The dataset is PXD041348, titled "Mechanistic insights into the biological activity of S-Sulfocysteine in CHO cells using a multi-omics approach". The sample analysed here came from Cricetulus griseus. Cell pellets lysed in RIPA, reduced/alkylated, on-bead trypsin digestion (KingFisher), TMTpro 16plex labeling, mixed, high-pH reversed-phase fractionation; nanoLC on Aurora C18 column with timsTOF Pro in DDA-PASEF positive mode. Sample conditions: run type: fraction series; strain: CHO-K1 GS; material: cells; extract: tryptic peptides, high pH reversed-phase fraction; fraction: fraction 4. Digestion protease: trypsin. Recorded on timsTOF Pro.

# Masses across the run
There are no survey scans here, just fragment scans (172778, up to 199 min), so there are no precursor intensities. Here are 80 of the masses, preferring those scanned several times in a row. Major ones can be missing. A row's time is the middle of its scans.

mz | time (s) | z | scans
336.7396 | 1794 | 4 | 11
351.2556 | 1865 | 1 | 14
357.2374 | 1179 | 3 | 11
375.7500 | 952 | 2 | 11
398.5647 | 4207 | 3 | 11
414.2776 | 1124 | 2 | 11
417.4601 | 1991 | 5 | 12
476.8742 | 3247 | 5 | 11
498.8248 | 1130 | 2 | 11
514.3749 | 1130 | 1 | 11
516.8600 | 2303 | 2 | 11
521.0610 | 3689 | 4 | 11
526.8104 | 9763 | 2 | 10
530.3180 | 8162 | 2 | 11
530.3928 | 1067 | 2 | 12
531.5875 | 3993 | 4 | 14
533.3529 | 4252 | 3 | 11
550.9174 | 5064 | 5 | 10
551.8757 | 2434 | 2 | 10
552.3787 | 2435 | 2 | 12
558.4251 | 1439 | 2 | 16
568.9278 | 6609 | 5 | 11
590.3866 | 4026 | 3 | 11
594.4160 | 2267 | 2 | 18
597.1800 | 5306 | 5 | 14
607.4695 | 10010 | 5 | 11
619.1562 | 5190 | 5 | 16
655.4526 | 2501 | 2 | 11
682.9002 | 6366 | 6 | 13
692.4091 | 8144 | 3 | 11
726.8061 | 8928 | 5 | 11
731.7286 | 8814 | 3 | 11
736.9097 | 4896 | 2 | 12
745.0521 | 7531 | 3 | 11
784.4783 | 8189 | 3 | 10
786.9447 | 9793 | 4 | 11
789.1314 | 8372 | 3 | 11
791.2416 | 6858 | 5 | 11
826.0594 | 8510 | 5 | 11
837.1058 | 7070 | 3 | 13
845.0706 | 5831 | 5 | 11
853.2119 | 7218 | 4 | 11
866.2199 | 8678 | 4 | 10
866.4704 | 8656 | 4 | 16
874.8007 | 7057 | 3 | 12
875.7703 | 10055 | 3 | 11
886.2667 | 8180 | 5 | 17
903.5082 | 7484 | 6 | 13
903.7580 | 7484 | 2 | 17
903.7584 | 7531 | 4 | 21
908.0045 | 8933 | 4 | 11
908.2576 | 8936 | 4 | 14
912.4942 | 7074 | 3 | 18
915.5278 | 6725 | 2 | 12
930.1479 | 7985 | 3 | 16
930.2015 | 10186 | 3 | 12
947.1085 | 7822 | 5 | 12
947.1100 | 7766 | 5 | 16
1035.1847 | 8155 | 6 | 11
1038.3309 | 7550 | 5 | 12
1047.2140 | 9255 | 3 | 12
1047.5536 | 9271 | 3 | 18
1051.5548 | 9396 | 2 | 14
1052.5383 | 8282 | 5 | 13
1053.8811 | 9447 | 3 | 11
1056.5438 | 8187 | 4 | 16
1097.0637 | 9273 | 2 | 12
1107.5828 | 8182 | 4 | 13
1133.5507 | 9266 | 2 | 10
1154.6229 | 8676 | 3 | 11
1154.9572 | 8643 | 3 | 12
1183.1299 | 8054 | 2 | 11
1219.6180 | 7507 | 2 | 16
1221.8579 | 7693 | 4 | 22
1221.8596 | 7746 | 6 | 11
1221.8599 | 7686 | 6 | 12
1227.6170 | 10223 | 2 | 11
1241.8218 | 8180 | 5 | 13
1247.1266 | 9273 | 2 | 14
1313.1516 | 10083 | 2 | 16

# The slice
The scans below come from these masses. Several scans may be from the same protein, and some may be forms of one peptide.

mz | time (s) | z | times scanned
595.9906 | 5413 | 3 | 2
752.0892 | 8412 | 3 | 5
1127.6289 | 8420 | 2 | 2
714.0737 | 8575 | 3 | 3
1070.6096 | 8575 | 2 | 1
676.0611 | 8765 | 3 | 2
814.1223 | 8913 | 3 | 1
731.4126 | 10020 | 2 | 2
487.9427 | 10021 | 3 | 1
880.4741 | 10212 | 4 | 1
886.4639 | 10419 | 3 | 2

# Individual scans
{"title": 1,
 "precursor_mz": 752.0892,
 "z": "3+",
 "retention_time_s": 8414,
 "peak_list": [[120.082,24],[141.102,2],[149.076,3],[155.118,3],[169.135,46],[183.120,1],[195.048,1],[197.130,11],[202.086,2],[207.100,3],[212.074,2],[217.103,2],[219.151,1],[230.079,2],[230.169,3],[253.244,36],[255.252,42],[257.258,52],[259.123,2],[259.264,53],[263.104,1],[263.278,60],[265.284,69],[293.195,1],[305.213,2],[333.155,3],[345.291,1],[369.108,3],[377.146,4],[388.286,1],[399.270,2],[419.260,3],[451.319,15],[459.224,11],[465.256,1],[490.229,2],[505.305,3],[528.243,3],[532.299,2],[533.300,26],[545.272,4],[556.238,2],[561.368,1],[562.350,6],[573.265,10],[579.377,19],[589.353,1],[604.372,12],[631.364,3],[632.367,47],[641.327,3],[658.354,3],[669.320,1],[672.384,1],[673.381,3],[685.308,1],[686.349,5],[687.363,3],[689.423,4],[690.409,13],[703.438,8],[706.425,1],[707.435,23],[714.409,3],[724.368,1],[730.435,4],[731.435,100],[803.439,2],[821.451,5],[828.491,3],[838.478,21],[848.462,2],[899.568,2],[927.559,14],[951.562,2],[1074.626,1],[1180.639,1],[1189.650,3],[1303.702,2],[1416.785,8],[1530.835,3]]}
Leading candidate: [TMTpro]-NNVVPVFDNLMQQK[TMTpro] (confidence 99%)
Annotation: 731.44 (b4); 632.37 (b3); 169.14 (int. VP-28); 533.30 (b2); 120.08 (imm. F); 707.44 (y3); 838.48 (y4); 579.38 (y2); 451.32 (y1); 927.56 (b6); 690.41 (y3-17); 604.37 (a3); 197.13 (int. VP); 459.22 (int. PVFD); 573.27 (int. PVFDN); 703.44 (a4); 1416.79 (b10); 562.35 (y2-17); 686.35 (int. PVFDNL); 821.45 (y4-17); 689.42 (y3-18); 377.15 (int. FDN); 505.31 (a2); 419.26 (b1); 714.41 (b4-17); 828.49 (b5); 1189.65 (b8); 230.08 (int. DN); 951.56 (y5); 899.57 (a6); 305.21 (cleaved tag); 490.23 (int. FDNL); 803.44 (y11-17(2+)); 1303.70 (b9); 561.37 (y2-18); 263.10 (int. FD); 1074.63 (b7); 1180.64 (y7)

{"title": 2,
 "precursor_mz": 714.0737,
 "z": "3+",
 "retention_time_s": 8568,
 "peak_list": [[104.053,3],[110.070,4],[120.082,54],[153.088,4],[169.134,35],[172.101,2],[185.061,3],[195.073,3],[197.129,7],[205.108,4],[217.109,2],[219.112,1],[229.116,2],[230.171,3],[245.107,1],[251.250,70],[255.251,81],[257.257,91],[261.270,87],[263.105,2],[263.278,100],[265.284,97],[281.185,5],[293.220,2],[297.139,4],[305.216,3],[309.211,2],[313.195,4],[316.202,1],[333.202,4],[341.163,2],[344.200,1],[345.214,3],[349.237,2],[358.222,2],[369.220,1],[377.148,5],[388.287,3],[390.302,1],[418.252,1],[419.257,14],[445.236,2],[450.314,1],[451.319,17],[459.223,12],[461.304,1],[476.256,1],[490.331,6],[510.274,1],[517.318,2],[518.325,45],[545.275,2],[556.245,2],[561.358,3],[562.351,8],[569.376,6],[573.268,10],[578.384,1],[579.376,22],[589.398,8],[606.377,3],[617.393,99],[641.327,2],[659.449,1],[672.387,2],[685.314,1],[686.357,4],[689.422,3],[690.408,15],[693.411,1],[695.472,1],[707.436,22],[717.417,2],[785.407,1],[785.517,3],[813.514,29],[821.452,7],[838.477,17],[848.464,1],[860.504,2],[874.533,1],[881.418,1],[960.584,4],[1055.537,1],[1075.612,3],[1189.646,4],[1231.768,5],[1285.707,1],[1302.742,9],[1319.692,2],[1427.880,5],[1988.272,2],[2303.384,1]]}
Compared with scan 1, the neutral mass is about 114.05 Da lighter. Recurring here: scan 1's b1, y1, y2, y3 and y4. Moved by the same mass: scan 1's b3 to 518.33 (b2 here), b4 to 617.39 (b3 here), b6 to 813.51 (b5 here), b7 to 960.58 (b6 here), b8 to 1075.61 (b7 here).
Leading candidate: [TMTpro]-NVVPVFDNLMQQK[TMTpro] (confidence 99%)
Annotation: 617.39 (b3); 120.08 (imm. F); 518.33 (b2); 813.51 (b5); 579.38 (y2); 707.44 (y3); 451.32 (y1); 838.48 (y4); 690.41 (y3-17); 419.26 (b1); 459.22 (int. PVFD); 573.27 (int. PVFDN); 1302.74 (b9); 562.35 (y2-17); 589.40 (a3); 821.45 (y4-17); 490.33 (a2); 377.15 (int. FDN); 1189.65 (b8); 960.58 (b6); 785.52 (a5); 1075.61 (b7); 689.42 (y3-18); 104.05 (imm. M); 305.22 (cleaved tag); 1285.71 (b9-17)

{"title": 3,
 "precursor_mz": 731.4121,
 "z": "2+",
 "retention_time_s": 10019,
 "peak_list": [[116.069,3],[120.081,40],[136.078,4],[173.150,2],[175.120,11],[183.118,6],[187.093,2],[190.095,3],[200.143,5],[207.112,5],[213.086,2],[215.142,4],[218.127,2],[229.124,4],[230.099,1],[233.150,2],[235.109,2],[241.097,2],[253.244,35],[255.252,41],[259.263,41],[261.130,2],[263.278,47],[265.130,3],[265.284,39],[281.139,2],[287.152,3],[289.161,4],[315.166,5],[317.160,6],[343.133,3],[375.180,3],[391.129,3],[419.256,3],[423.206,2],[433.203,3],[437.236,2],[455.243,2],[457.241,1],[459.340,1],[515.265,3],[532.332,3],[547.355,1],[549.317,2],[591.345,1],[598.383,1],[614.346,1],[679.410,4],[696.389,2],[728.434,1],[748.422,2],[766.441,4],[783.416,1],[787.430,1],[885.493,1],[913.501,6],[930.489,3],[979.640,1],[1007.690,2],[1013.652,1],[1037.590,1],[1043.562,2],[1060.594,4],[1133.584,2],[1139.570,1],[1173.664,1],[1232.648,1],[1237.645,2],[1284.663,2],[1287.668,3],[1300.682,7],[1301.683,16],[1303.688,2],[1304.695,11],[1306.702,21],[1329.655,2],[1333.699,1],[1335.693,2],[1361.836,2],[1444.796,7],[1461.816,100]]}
Leading candidate: [TMTpro]-NIFSFFLNR (confidence 99%)
Annotation: 1461.82 (precursor); 120.08 (imm. F); 175.12 (y1); 913.50 (b5); 1060.59 (b6); 766.44 (b4); 679.41 (b3); 289.16 (y2); 419.26 (b1); 532.33 (b2); 930.49 (y7); 696.39 (y5); 1043.56 (y8); 748.42 (b4-18); 549.32 (y4); 457.24 (y7-17(2+)); 783.42 (y6); 1173.66 (b7)

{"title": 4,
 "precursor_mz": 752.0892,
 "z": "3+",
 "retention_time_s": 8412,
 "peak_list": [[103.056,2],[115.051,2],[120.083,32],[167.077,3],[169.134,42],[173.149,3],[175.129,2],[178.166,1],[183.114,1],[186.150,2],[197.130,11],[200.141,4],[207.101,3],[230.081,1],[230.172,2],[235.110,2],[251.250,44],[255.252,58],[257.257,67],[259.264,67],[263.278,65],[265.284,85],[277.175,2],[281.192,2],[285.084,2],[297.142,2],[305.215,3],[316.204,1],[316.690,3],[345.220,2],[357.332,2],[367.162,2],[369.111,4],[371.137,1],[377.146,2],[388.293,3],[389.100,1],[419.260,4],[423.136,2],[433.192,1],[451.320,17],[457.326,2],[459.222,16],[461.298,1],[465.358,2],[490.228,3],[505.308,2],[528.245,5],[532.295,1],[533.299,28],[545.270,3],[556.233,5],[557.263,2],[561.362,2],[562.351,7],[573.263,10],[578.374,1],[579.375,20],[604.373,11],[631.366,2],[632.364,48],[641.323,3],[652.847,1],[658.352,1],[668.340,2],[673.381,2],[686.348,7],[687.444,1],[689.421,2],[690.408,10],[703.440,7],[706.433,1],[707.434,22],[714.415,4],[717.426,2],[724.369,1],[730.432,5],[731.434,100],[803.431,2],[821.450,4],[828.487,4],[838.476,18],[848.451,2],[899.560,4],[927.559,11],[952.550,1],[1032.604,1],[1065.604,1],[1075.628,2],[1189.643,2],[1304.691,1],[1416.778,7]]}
The same precursor as scan 1 and at about the same time. Shared peaks include scan 1's b5, b6, b8, b10, y1, y2, y3 and y4.
Leading candidate: [TMTpro]-NNVVPVFDNLMQQK[TMTpro] (confidence 99%)
Annotation: 731.43 (b4); 632.36 (b3); 120.08 (imm. F); 533.30 (b2); 707.43 (y3); 579.38 (y2); 838.48 (y4); 451.32 (y1); 459.22 (int. PVFD); 604.37 (a3); 927.56 (b6); 690.41 (y3-17); 573.26 (int. PVFDN); 562.35 (y2-17); 686.35 (int. PVFDNL); 1416.78 (b10); 703.44 (a4); 714.42 (b4-17); 419.26 (b1); 899.56 (a6); 821.45 (y4-17); 828.49 (b5); 305.22 (cleaved tag); 490.23 (int. FDNL); 689.42 (y3-18); 377.15 (int. FDN); 1189.64 (b8); 505.31 (a2); 803.43 (y11-17(2+)); 1065.60 (y6)

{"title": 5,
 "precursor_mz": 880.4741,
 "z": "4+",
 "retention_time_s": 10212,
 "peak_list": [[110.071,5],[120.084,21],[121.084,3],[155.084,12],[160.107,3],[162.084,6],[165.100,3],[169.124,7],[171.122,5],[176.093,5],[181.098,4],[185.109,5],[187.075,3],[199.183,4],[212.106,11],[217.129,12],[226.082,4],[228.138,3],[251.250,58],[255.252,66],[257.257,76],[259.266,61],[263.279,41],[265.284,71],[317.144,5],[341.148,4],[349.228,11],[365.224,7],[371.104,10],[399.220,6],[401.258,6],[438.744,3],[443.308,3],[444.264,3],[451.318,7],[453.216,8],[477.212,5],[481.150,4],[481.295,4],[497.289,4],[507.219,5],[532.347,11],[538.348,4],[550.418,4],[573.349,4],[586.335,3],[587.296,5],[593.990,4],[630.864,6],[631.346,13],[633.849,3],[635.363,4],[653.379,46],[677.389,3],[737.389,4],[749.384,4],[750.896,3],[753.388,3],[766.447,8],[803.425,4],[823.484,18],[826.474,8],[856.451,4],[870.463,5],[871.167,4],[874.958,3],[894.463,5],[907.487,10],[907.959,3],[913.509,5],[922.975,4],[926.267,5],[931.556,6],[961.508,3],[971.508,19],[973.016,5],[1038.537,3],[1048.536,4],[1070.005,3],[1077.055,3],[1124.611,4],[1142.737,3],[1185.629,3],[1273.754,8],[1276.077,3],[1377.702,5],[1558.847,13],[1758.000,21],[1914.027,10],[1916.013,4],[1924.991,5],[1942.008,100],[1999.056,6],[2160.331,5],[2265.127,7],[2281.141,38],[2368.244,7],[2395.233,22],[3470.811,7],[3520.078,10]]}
Leading candidate: [TMTpro]-NIFSFFLNRDPTGQPGGELMLGGIDSK[TMTpro] (confidence 99%)
Annotation: 1942.01 (b14); 653.38 (y3); 2395.23 (b19); 971.51 (b14(2+)); 823.48 (y5); 1558.85 (b10); 532.35 (b2); 907.49 (b13(2+)); 1914.03 (a14); 766.45 (b4); 451.32 (y1); 2265.13 (b18-17); 1924.99 (b14-17); 913.51 (b5); 870.46 (b12-17(2+)); 538.35 (y2); 1048.54 (b16(2+)); 497.29 (y7(2+)); 635.36 (y3-18); 1124.61 (y8); 341.15 (int. PGGE); 1077.06 (b17(2+)); 1038.54 (y18(2+))

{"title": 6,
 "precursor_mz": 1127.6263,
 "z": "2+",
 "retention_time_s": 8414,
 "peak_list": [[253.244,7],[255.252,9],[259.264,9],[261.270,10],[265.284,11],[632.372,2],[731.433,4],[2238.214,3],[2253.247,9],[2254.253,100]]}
Leading candidate: [TMTpro]-NNVVPVFDNLMQQK[TMTpro] (confidence 60%); or another sequence or form (confidence 40%)
Annotation: 2254.25 (precursor); 731.43 (b4); 632.37 (b3)

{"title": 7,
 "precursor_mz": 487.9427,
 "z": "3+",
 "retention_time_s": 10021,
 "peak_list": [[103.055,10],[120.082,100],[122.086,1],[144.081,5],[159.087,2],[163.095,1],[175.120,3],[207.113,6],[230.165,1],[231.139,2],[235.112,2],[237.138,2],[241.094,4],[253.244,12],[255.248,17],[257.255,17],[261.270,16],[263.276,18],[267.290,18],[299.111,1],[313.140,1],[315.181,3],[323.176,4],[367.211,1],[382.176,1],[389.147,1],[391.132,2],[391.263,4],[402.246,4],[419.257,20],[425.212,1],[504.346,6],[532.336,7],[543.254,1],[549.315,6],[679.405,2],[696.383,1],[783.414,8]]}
The same neutral mass as scan 3, at another charge and at about the same time. Shared peaks include that scan's b1, b2, b3, y1, y4, y5 and y6.
Leading candidate: [TMTpro]-NIFSFFLNR (confidence 99%)
Annotation: 120.08 (imm. F); 419.26 (b1); 783.41 (y6); 532.34 (b2); 549.32 (y4); 504.35 (a2); 391.26 (a1); 402.25 (y3); 175.12 (y1); 679.41 (b3); 696.38 (y5); 382.18 (int. FSF)

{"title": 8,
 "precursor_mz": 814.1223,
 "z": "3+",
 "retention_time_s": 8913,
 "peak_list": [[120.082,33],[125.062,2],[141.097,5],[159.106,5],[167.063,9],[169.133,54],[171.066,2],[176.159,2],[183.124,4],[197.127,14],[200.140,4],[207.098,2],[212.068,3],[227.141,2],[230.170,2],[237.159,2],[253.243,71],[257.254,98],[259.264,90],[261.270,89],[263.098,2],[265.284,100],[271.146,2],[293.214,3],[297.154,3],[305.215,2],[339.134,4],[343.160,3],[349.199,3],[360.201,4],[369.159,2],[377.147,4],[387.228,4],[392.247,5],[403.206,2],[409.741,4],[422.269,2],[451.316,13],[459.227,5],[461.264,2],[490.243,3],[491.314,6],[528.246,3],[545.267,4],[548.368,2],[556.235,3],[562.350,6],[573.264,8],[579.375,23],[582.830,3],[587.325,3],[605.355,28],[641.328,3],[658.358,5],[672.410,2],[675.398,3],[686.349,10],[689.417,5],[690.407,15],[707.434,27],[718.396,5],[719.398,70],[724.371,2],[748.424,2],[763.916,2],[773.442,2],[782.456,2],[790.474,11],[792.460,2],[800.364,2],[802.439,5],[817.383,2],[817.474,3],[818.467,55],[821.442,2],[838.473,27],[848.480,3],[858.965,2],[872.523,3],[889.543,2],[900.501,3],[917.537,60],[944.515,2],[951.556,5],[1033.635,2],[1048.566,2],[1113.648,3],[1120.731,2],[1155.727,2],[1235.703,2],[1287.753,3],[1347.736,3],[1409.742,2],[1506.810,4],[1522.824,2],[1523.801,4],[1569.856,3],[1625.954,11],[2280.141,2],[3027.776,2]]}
Relative to scan 1, the neutral mass is about 186.10 Da heavier. Shared peaks include scan 1's y1, y2, y3, y4 and y5. Shifted by that mass: scan 1's b1 to 605.36 (b3 here), b2 to 719.40 (b4 here), b3 to 818.47 (b5 here), b4 to 917.54 (b6 here), b6 to 1113.65 (b8 here).
Leading candidate: [TMTpro]-SVNNVVPVFDNLMQQK[TMTpro] (confidence 99%)
Annotation: 719.40 (b4); 917.54 (b6); 818.47 (b5); 120.08 (imm. F); 605.36 (b3); 707.43 (y3); 838.47 (y4); 579.38 (y2); 690.41 (y3-17); 451.32 (y1); 790.47 (a5); 686.35 (int. PVFDNL); 573.26 (int. PVFDN); 562.35 (y2-17); 491.31 (b2); 392.25 (b1); 951.56 (y5); 1523.80 (y10); 377.15 (int. FDN); 900.50 (b6-17); 343.16 (int. DNL); 1113.65 (b8); 889.54 (a6); 1409.74 (y9-17); 821.44 (y4-17); 1048.57 (y6-17); 305.22 (cleaved tag)

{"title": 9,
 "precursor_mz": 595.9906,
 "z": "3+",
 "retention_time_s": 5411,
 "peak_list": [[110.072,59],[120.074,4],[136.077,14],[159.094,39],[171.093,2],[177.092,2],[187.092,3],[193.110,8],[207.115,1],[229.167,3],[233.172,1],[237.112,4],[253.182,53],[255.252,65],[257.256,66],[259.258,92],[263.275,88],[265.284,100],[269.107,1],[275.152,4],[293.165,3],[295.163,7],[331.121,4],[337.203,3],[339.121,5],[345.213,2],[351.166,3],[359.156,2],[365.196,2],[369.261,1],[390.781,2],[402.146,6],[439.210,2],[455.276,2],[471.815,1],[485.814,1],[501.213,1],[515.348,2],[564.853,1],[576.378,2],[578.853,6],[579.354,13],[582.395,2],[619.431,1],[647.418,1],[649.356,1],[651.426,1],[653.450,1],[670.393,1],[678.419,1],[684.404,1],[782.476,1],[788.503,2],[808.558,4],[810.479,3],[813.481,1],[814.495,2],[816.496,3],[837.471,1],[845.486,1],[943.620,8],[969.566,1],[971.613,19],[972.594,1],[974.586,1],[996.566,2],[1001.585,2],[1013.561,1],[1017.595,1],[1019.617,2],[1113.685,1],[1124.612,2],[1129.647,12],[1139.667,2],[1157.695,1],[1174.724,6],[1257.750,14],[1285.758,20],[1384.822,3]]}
Leading candidate: [TMTpro]-K[TMTpro]AYWQVHMD (confidence 65%); or another sequence or form (confidence 35%)
Annotation: 110.07 (imm. H); 159.09 (imm. W); 1285.76 (b5); 971.61 (b3); 136.08 (imm. Y); 579.35 (b4(2+)); 943.62 (a3); 402.15 (y3); 808.56 (b2); 1384.82 (b6); 365.20 (int. QVH); 1139.67 (b4-18); 369.26 (b1(2+)); 684.40 (b6-17(2+)); 501.21 (y4); 1157.70 (b4)

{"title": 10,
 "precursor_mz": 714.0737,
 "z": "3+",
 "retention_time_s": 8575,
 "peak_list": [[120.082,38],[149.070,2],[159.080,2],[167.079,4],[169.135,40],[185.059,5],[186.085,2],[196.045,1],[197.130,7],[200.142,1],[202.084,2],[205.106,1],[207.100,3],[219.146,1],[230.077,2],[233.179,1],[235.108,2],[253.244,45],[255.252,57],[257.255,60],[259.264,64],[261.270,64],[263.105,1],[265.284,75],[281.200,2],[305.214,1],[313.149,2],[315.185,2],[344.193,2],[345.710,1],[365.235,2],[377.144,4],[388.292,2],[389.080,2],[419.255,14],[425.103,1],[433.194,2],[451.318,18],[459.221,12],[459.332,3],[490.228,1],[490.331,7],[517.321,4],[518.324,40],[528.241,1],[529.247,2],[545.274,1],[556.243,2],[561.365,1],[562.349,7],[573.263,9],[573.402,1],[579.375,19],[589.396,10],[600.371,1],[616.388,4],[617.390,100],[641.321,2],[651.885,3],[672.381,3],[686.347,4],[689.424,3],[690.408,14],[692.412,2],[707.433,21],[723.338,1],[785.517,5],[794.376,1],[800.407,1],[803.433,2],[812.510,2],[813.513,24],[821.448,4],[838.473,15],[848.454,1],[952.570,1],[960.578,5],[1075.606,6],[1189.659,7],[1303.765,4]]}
The same precursor as scan 2 and at about the same time. Shared peaks include that scan's b3, b5, b6, b7, y1, y2, y3 and y4.
Leading candidate: [TMTpro]-NVVPVFDNLMQQK[TMTpro] (confidence 99%)
Annotation: 617.39 (b3); 518.32 (b2); 120.08 (imm. F); 813.51 (b5); 707.43 (y3); 579.38 (y2); 451.32 (y1); 838.47 (y4); 690.41 (y3-17); 419.26 (b1); 459.22 (int. PVFD); 589.40 (a3); 573.26 (int. PVFDN); 490.33 (a2); 562.35 (y2-17); 1075.61 (b7); 785.52 (a5); 960.58 (b6); 821.45 (y4-17); 686.35 (int. PVFDNL); 377.14 (int. FDN); 689.42 (y3-18); 344.19 (int. PVF); 803.43 (y11-17(2+)); 305.21 (cleaved tag); 490.23 (int. FDNL); 345.71 (y3-17(2+)); 561.37 (y2-18)

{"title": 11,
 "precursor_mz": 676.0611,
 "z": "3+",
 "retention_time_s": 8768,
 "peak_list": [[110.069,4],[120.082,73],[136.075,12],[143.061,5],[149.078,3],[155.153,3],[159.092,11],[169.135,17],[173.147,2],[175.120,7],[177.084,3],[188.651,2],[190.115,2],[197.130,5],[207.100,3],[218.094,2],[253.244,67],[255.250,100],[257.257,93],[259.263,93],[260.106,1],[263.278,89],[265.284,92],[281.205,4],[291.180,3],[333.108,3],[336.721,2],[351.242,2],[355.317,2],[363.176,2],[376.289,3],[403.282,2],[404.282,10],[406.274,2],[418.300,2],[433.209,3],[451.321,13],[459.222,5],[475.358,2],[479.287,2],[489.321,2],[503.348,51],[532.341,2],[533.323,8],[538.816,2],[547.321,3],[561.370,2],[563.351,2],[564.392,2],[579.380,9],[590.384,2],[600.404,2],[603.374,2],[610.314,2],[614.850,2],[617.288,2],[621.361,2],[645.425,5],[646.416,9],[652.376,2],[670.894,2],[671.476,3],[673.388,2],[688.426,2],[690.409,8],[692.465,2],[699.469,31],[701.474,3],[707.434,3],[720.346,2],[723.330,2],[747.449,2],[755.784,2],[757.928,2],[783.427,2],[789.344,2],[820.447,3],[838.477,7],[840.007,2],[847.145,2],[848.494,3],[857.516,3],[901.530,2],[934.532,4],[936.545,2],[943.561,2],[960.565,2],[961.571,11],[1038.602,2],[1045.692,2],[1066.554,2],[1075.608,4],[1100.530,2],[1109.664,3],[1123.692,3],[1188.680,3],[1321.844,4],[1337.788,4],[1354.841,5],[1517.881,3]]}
Compared with scan 2, the neutral mass is about 114.04 Da lighter. Shared peaks include that scan's y1, y2, y3 and y4. Moved by the same mass: scan 2's b2 to 404.28 (b1 here), b3 to 503.35 (b2 here), b5 to 699.47 (b4 here), b7 to 961.57 (b6 here), b8 to 1075.61 (b7 here).
Leading candidate: [TMTpro]-VVPVFDNLMQQK[TMTpro] (confidence 99%)
Annotation: 120.08 (imm. F); 503.35 (b2); 699.47 (b4); 451.32 (y1); 961.57 (b6); 404.28 (b1); 579.38 (y2); 690.41 (y3-17); 838.48 (y4); 459.22 (int. PVFD); 1075.61 (b7); 934.53 (y5-17); 376.29 (a1); 707.43 (y3); 1188.68 (b8); 671.48 (a4); 475.36 (a2); 943.56 (b6-18); 600.40 (b3); 561.37 (y2-18)

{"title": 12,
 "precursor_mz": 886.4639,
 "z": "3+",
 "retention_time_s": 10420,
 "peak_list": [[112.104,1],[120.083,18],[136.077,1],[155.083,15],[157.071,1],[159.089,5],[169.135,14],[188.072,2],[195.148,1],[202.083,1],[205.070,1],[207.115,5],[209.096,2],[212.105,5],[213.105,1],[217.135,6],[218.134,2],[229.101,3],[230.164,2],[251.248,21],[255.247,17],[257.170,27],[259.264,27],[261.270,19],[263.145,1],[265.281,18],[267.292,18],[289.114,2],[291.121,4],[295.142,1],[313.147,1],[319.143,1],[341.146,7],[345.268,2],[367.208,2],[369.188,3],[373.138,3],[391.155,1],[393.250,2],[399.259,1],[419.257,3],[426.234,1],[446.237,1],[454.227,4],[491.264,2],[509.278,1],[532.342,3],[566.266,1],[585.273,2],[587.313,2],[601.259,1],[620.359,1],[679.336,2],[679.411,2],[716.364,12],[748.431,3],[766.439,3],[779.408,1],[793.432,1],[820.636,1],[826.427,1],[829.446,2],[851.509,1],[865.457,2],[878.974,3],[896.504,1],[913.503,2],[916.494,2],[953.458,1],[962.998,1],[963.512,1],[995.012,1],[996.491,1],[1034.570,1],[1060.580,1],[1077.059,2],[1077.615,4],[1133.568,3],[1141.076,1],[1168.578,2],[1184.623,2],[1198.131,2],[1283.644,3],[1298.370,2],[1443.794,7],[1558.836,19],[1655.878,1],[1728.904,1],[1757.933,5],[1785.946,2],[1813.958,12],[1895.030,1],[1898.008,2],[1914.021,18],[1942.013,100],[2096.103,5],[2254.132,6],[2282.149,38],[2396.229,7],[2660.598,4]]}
Against scan 5, this peptide measures about 861.50 Da lighter. The peaks in common include that scan's b2, b4, b5, b10, b14 and b17(2+).
Leading candidate: [TMTpro]-NIFSFFLNRDPTGQPGGELML (confidence 99%)
Annotation: 1942.01 (b14); 2282.15 (b18); 1558.84 (b10); 1914.02 (a14); 120.08 (imm. F); 155.08 (int. PG); 716.36 (y7); 1813.96 (b13); 1443.79 (b9); 341.15 (int. PGGE); 212.11 (int. PGG); 2096.10 (b16); 454.23 (int. PGGEL); 878.97 (b12(2+)); 748.43 (b4-18); 766.44 (b4); 532.34 (b2); 369.19 (int. RDP); 419.26 (b1); 1198.13 (b19(2+)); 913.50 (b5); 1077.06 (b17(2+)); 585.27 (int. PGGELM); 679.41 (b3); 963.00 (b14-17(2+)); 263.15 (y2); 1655.88 (b11); 295.14 (int. FF); 1060.58 (b6)

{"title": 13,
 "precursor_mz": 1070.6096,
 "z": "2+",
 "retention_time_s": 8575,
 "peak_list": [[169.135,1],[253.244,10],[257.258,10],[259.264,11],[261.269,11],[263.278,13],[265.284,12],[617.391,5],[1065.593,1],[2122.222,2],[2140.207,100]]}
Leading candidate: [TMTpro]-NVVPVFDNLMQQK[TMTpro] (confidence 60%); or another sequence or form (confidence 40%)
Annotation: 2140.21 (precursor); 617.39 (b3); 1065.59 (y6)

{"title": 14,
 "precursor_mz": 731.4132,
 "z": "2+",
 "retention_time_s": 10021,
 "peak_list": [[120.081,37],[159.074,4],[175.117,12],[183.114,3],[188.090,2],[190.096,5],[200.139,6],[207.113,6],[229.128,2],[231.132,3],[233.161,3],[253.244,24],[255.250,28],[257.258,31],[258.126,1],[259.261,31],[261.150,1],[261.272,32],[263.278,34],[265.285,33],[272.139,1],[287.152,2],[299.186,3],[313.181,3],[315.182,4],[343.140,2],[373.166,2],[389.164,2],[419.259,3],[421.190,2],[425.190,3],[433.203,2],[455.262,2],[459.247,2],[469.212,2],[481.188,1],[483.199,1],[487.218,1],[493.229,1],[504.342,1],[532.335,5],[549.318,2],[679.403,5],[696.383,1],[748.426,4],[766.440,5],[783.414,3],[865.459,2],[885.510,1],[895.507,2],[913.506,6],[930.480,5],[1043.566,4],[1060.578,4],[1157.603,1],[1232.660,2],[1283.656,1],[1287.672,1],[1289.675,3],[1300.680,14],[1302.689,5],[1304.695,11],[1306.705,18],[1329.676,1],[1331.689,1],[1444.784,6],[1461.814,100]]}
Same precursor as scan 3 and at about the same time. Recurring here: scan 3's b5, b6, y1, y4, y5, y6, y7 and y8.
Leading candidate: [TMTpro]-NIFSFFLNR (confidence 99%)
Annotation: 1461.81 (precursor); 120.08 (imm. F); 175.12 (y1); 913.51 (b5); 766.44 (b4); 930.48 (y7); 532.34 (b2); 679.40 (b3); 748.43 (b4-18); 1043.57 (y8); 1060.58 (b6); 419.26 (b1); 783.41 (y6); 895.51 (b5-18); 549.32 (y4); 272.14 (y2-17); 504.34 (a2); 696.38 (y5); 885.51 (a5)

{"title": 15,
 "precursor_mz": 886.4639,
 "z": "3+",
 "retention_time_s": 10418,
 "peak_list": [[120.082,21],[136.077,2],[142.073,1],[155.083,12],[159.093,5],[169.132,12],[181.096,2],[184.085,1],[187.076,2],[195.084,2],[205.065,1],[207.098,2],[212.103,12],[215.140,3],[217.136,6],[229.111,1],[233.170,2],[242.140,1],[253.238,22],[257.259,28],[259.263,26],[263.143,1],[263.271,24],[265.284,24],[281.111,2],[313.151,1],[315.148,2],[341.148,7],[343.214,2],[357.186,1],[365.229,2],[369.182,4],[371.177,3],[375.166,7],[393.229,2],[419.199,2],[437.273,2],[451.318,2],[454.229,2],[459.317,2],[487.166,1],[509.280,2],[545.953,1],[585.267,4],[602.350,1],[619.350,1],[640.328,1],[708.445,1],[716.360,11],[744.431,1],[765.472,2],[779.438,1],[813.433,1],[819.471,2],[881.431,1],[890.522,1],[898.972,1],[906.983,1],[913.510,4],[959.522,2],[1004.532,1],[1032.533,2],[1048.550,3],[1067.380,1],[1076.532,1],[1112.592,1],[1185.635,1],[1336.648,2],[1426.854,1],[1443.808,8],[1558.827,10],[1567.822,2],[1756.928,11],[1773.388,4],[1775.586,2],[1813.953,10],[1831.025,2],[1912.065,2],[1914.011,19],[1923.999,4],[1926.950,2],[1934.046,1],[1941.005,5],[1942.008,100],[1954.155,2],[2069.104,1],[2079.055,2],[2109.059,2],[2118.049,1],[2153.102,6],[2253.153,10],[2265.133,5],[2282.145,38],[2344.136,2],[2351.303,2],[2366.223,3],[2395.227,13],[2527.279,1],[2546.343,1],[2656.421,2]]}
Same precursor as scan 12 and at about the same time. Recurring here: that scan's b5, b9, b10, b13, b14, b18, y2 and y7.
Leading candidate: [TMTpro]-NIFSFFLNRDPTGQPGGELML (confidence 99%)
Annotation: 1942.01 (b14); 2282.15 (b18); 120.08 (imm. F); 1914.01 (a14); 2395.23 (b19); 212.10 (int. PGG); 1756.93 (b12); 716.36 (y7); 1813.95 (b13); 1558.83 (b10); 1443.81 (b9); 2153.10 (b17); 2265.13 (b18-17); 913.51 (b5); 585.27 (int. PGGELM); 1924.00 (b14-18); 1048.55 (b16(2+)); 2079.06 (b16-17); 454.23 (int. PGGEL); 263.14 (y2); 898.97 (b13-17(2+))

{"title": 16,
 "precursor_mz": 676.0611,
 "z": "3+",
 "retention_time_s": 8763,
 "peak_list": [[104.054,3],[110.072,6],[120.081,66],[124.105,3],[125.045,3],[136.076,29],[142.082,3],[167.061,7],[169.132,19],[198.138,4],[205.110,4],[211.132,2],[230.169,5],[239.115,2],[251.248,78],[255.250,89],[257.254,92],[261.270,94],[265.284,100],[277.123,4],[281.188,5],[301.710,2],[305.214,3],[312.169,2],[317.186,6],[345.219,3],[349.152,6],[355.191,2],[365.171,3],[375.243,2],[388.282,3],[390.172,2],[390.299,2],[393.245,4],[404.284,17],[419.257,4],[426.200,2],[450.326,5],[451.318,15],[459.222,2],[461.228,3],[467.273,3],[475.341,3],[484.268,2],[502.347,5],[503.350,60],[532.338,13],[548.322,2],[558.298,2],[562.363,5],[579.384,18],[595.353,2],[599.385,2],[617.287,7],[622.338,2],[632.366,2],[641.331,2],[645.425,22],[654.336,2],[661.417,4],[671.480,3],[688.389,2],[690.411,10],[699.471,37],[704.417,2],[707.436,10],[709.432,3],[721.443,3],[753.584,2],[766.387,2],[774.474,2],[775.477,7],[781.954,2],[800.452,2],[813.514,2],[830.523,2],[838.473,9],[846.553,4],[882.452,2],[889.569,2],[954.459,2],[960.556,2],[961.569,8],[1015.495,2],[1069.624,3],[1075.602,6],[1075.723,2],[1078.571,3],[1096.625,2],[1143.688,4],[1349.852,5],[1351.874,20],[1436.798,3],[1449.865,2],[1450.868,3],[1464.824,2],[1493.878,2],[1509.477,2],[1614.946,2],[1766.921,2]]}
Same precursor as scan 11 and at about the same time. Recurring here: that scan's b2, b4, b6, b7, y1, y2, y3 and y4.
Leading candidate: [TMTpro]-VVPVFDNLMQQK[TMTpro] (confidence 99%)
Annotation: 120.08 (imm. F); 503.35 (b2); 699.47 (b4); 579.38 (y2); 404.28 (b1); 451.32 (y1); 690.41 (y3-17); 707.44 (y3); 838.47 (y4); 961.57 (b6); 1075.60 (b7); 562.36 (y2-17); 846.55 (b5); 671.48 (a4); 104.05 (imm. M); 305.21 (cleaved tag); 459.22 (int. PVFD)

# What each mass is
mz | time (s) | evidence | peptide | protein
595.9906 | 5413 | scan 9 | [TMTpro]-K[TMTpro]AYWQVHMD (uncertain) | Ctsd, if the peptide is right
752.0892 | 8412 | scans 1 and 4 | [TMTpro]-NNVVPVFDNLMQQK[TMTpro] | Ctsd
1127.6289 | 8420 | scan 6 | [TMTpro]-NNVVPVFDNLMQQK[TMTpro] (uncertain) | Ctsd, if the peptide is right
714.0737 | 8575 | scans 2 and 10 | [TMTpro]-NVVPVFDNLMQQK[TMTpro] | Ctsd
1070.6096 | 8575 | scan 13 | [TMTpro]-NVVPVFDNLMQQK[TMTpro] (uncertain) | Ctsd, if the peptide is right
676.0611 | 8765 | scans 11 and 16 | [TMTpro]-VVPVFDNLMQQK[TMTpro] | Ctsd
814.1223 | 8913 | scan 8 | [TMTpro]-SVNNVVPVFDNLMQQK[TMTpro] | Ctsd
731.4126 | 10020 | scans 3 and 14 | [TMTpro]-NIFSFFLNR | Ctsd
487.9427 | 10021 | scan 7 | [TMTpro]-NIFSFFLNR | Ctsd
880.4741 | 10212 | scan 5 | [TMTpro]-NIFSFFLNRDPTGQPGGELMLGGIDSK[TMTpro] | Ctsd
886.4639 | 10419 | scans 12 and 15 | [TMTpro]-NIFSFFLNRDPTGQPGGELML | Ctsd

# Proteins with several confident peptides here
- Scans 1, 2, 3, 4, 5, 7, 8, 10, 11, 12, 14, 15 and 16: 7 peptides of Cathepsin D (Ctsd, G3I4W7). These scans cover residues 203-218 and 223-249 of its 408 residues. Scans 6, 9 and 13 may belong here too.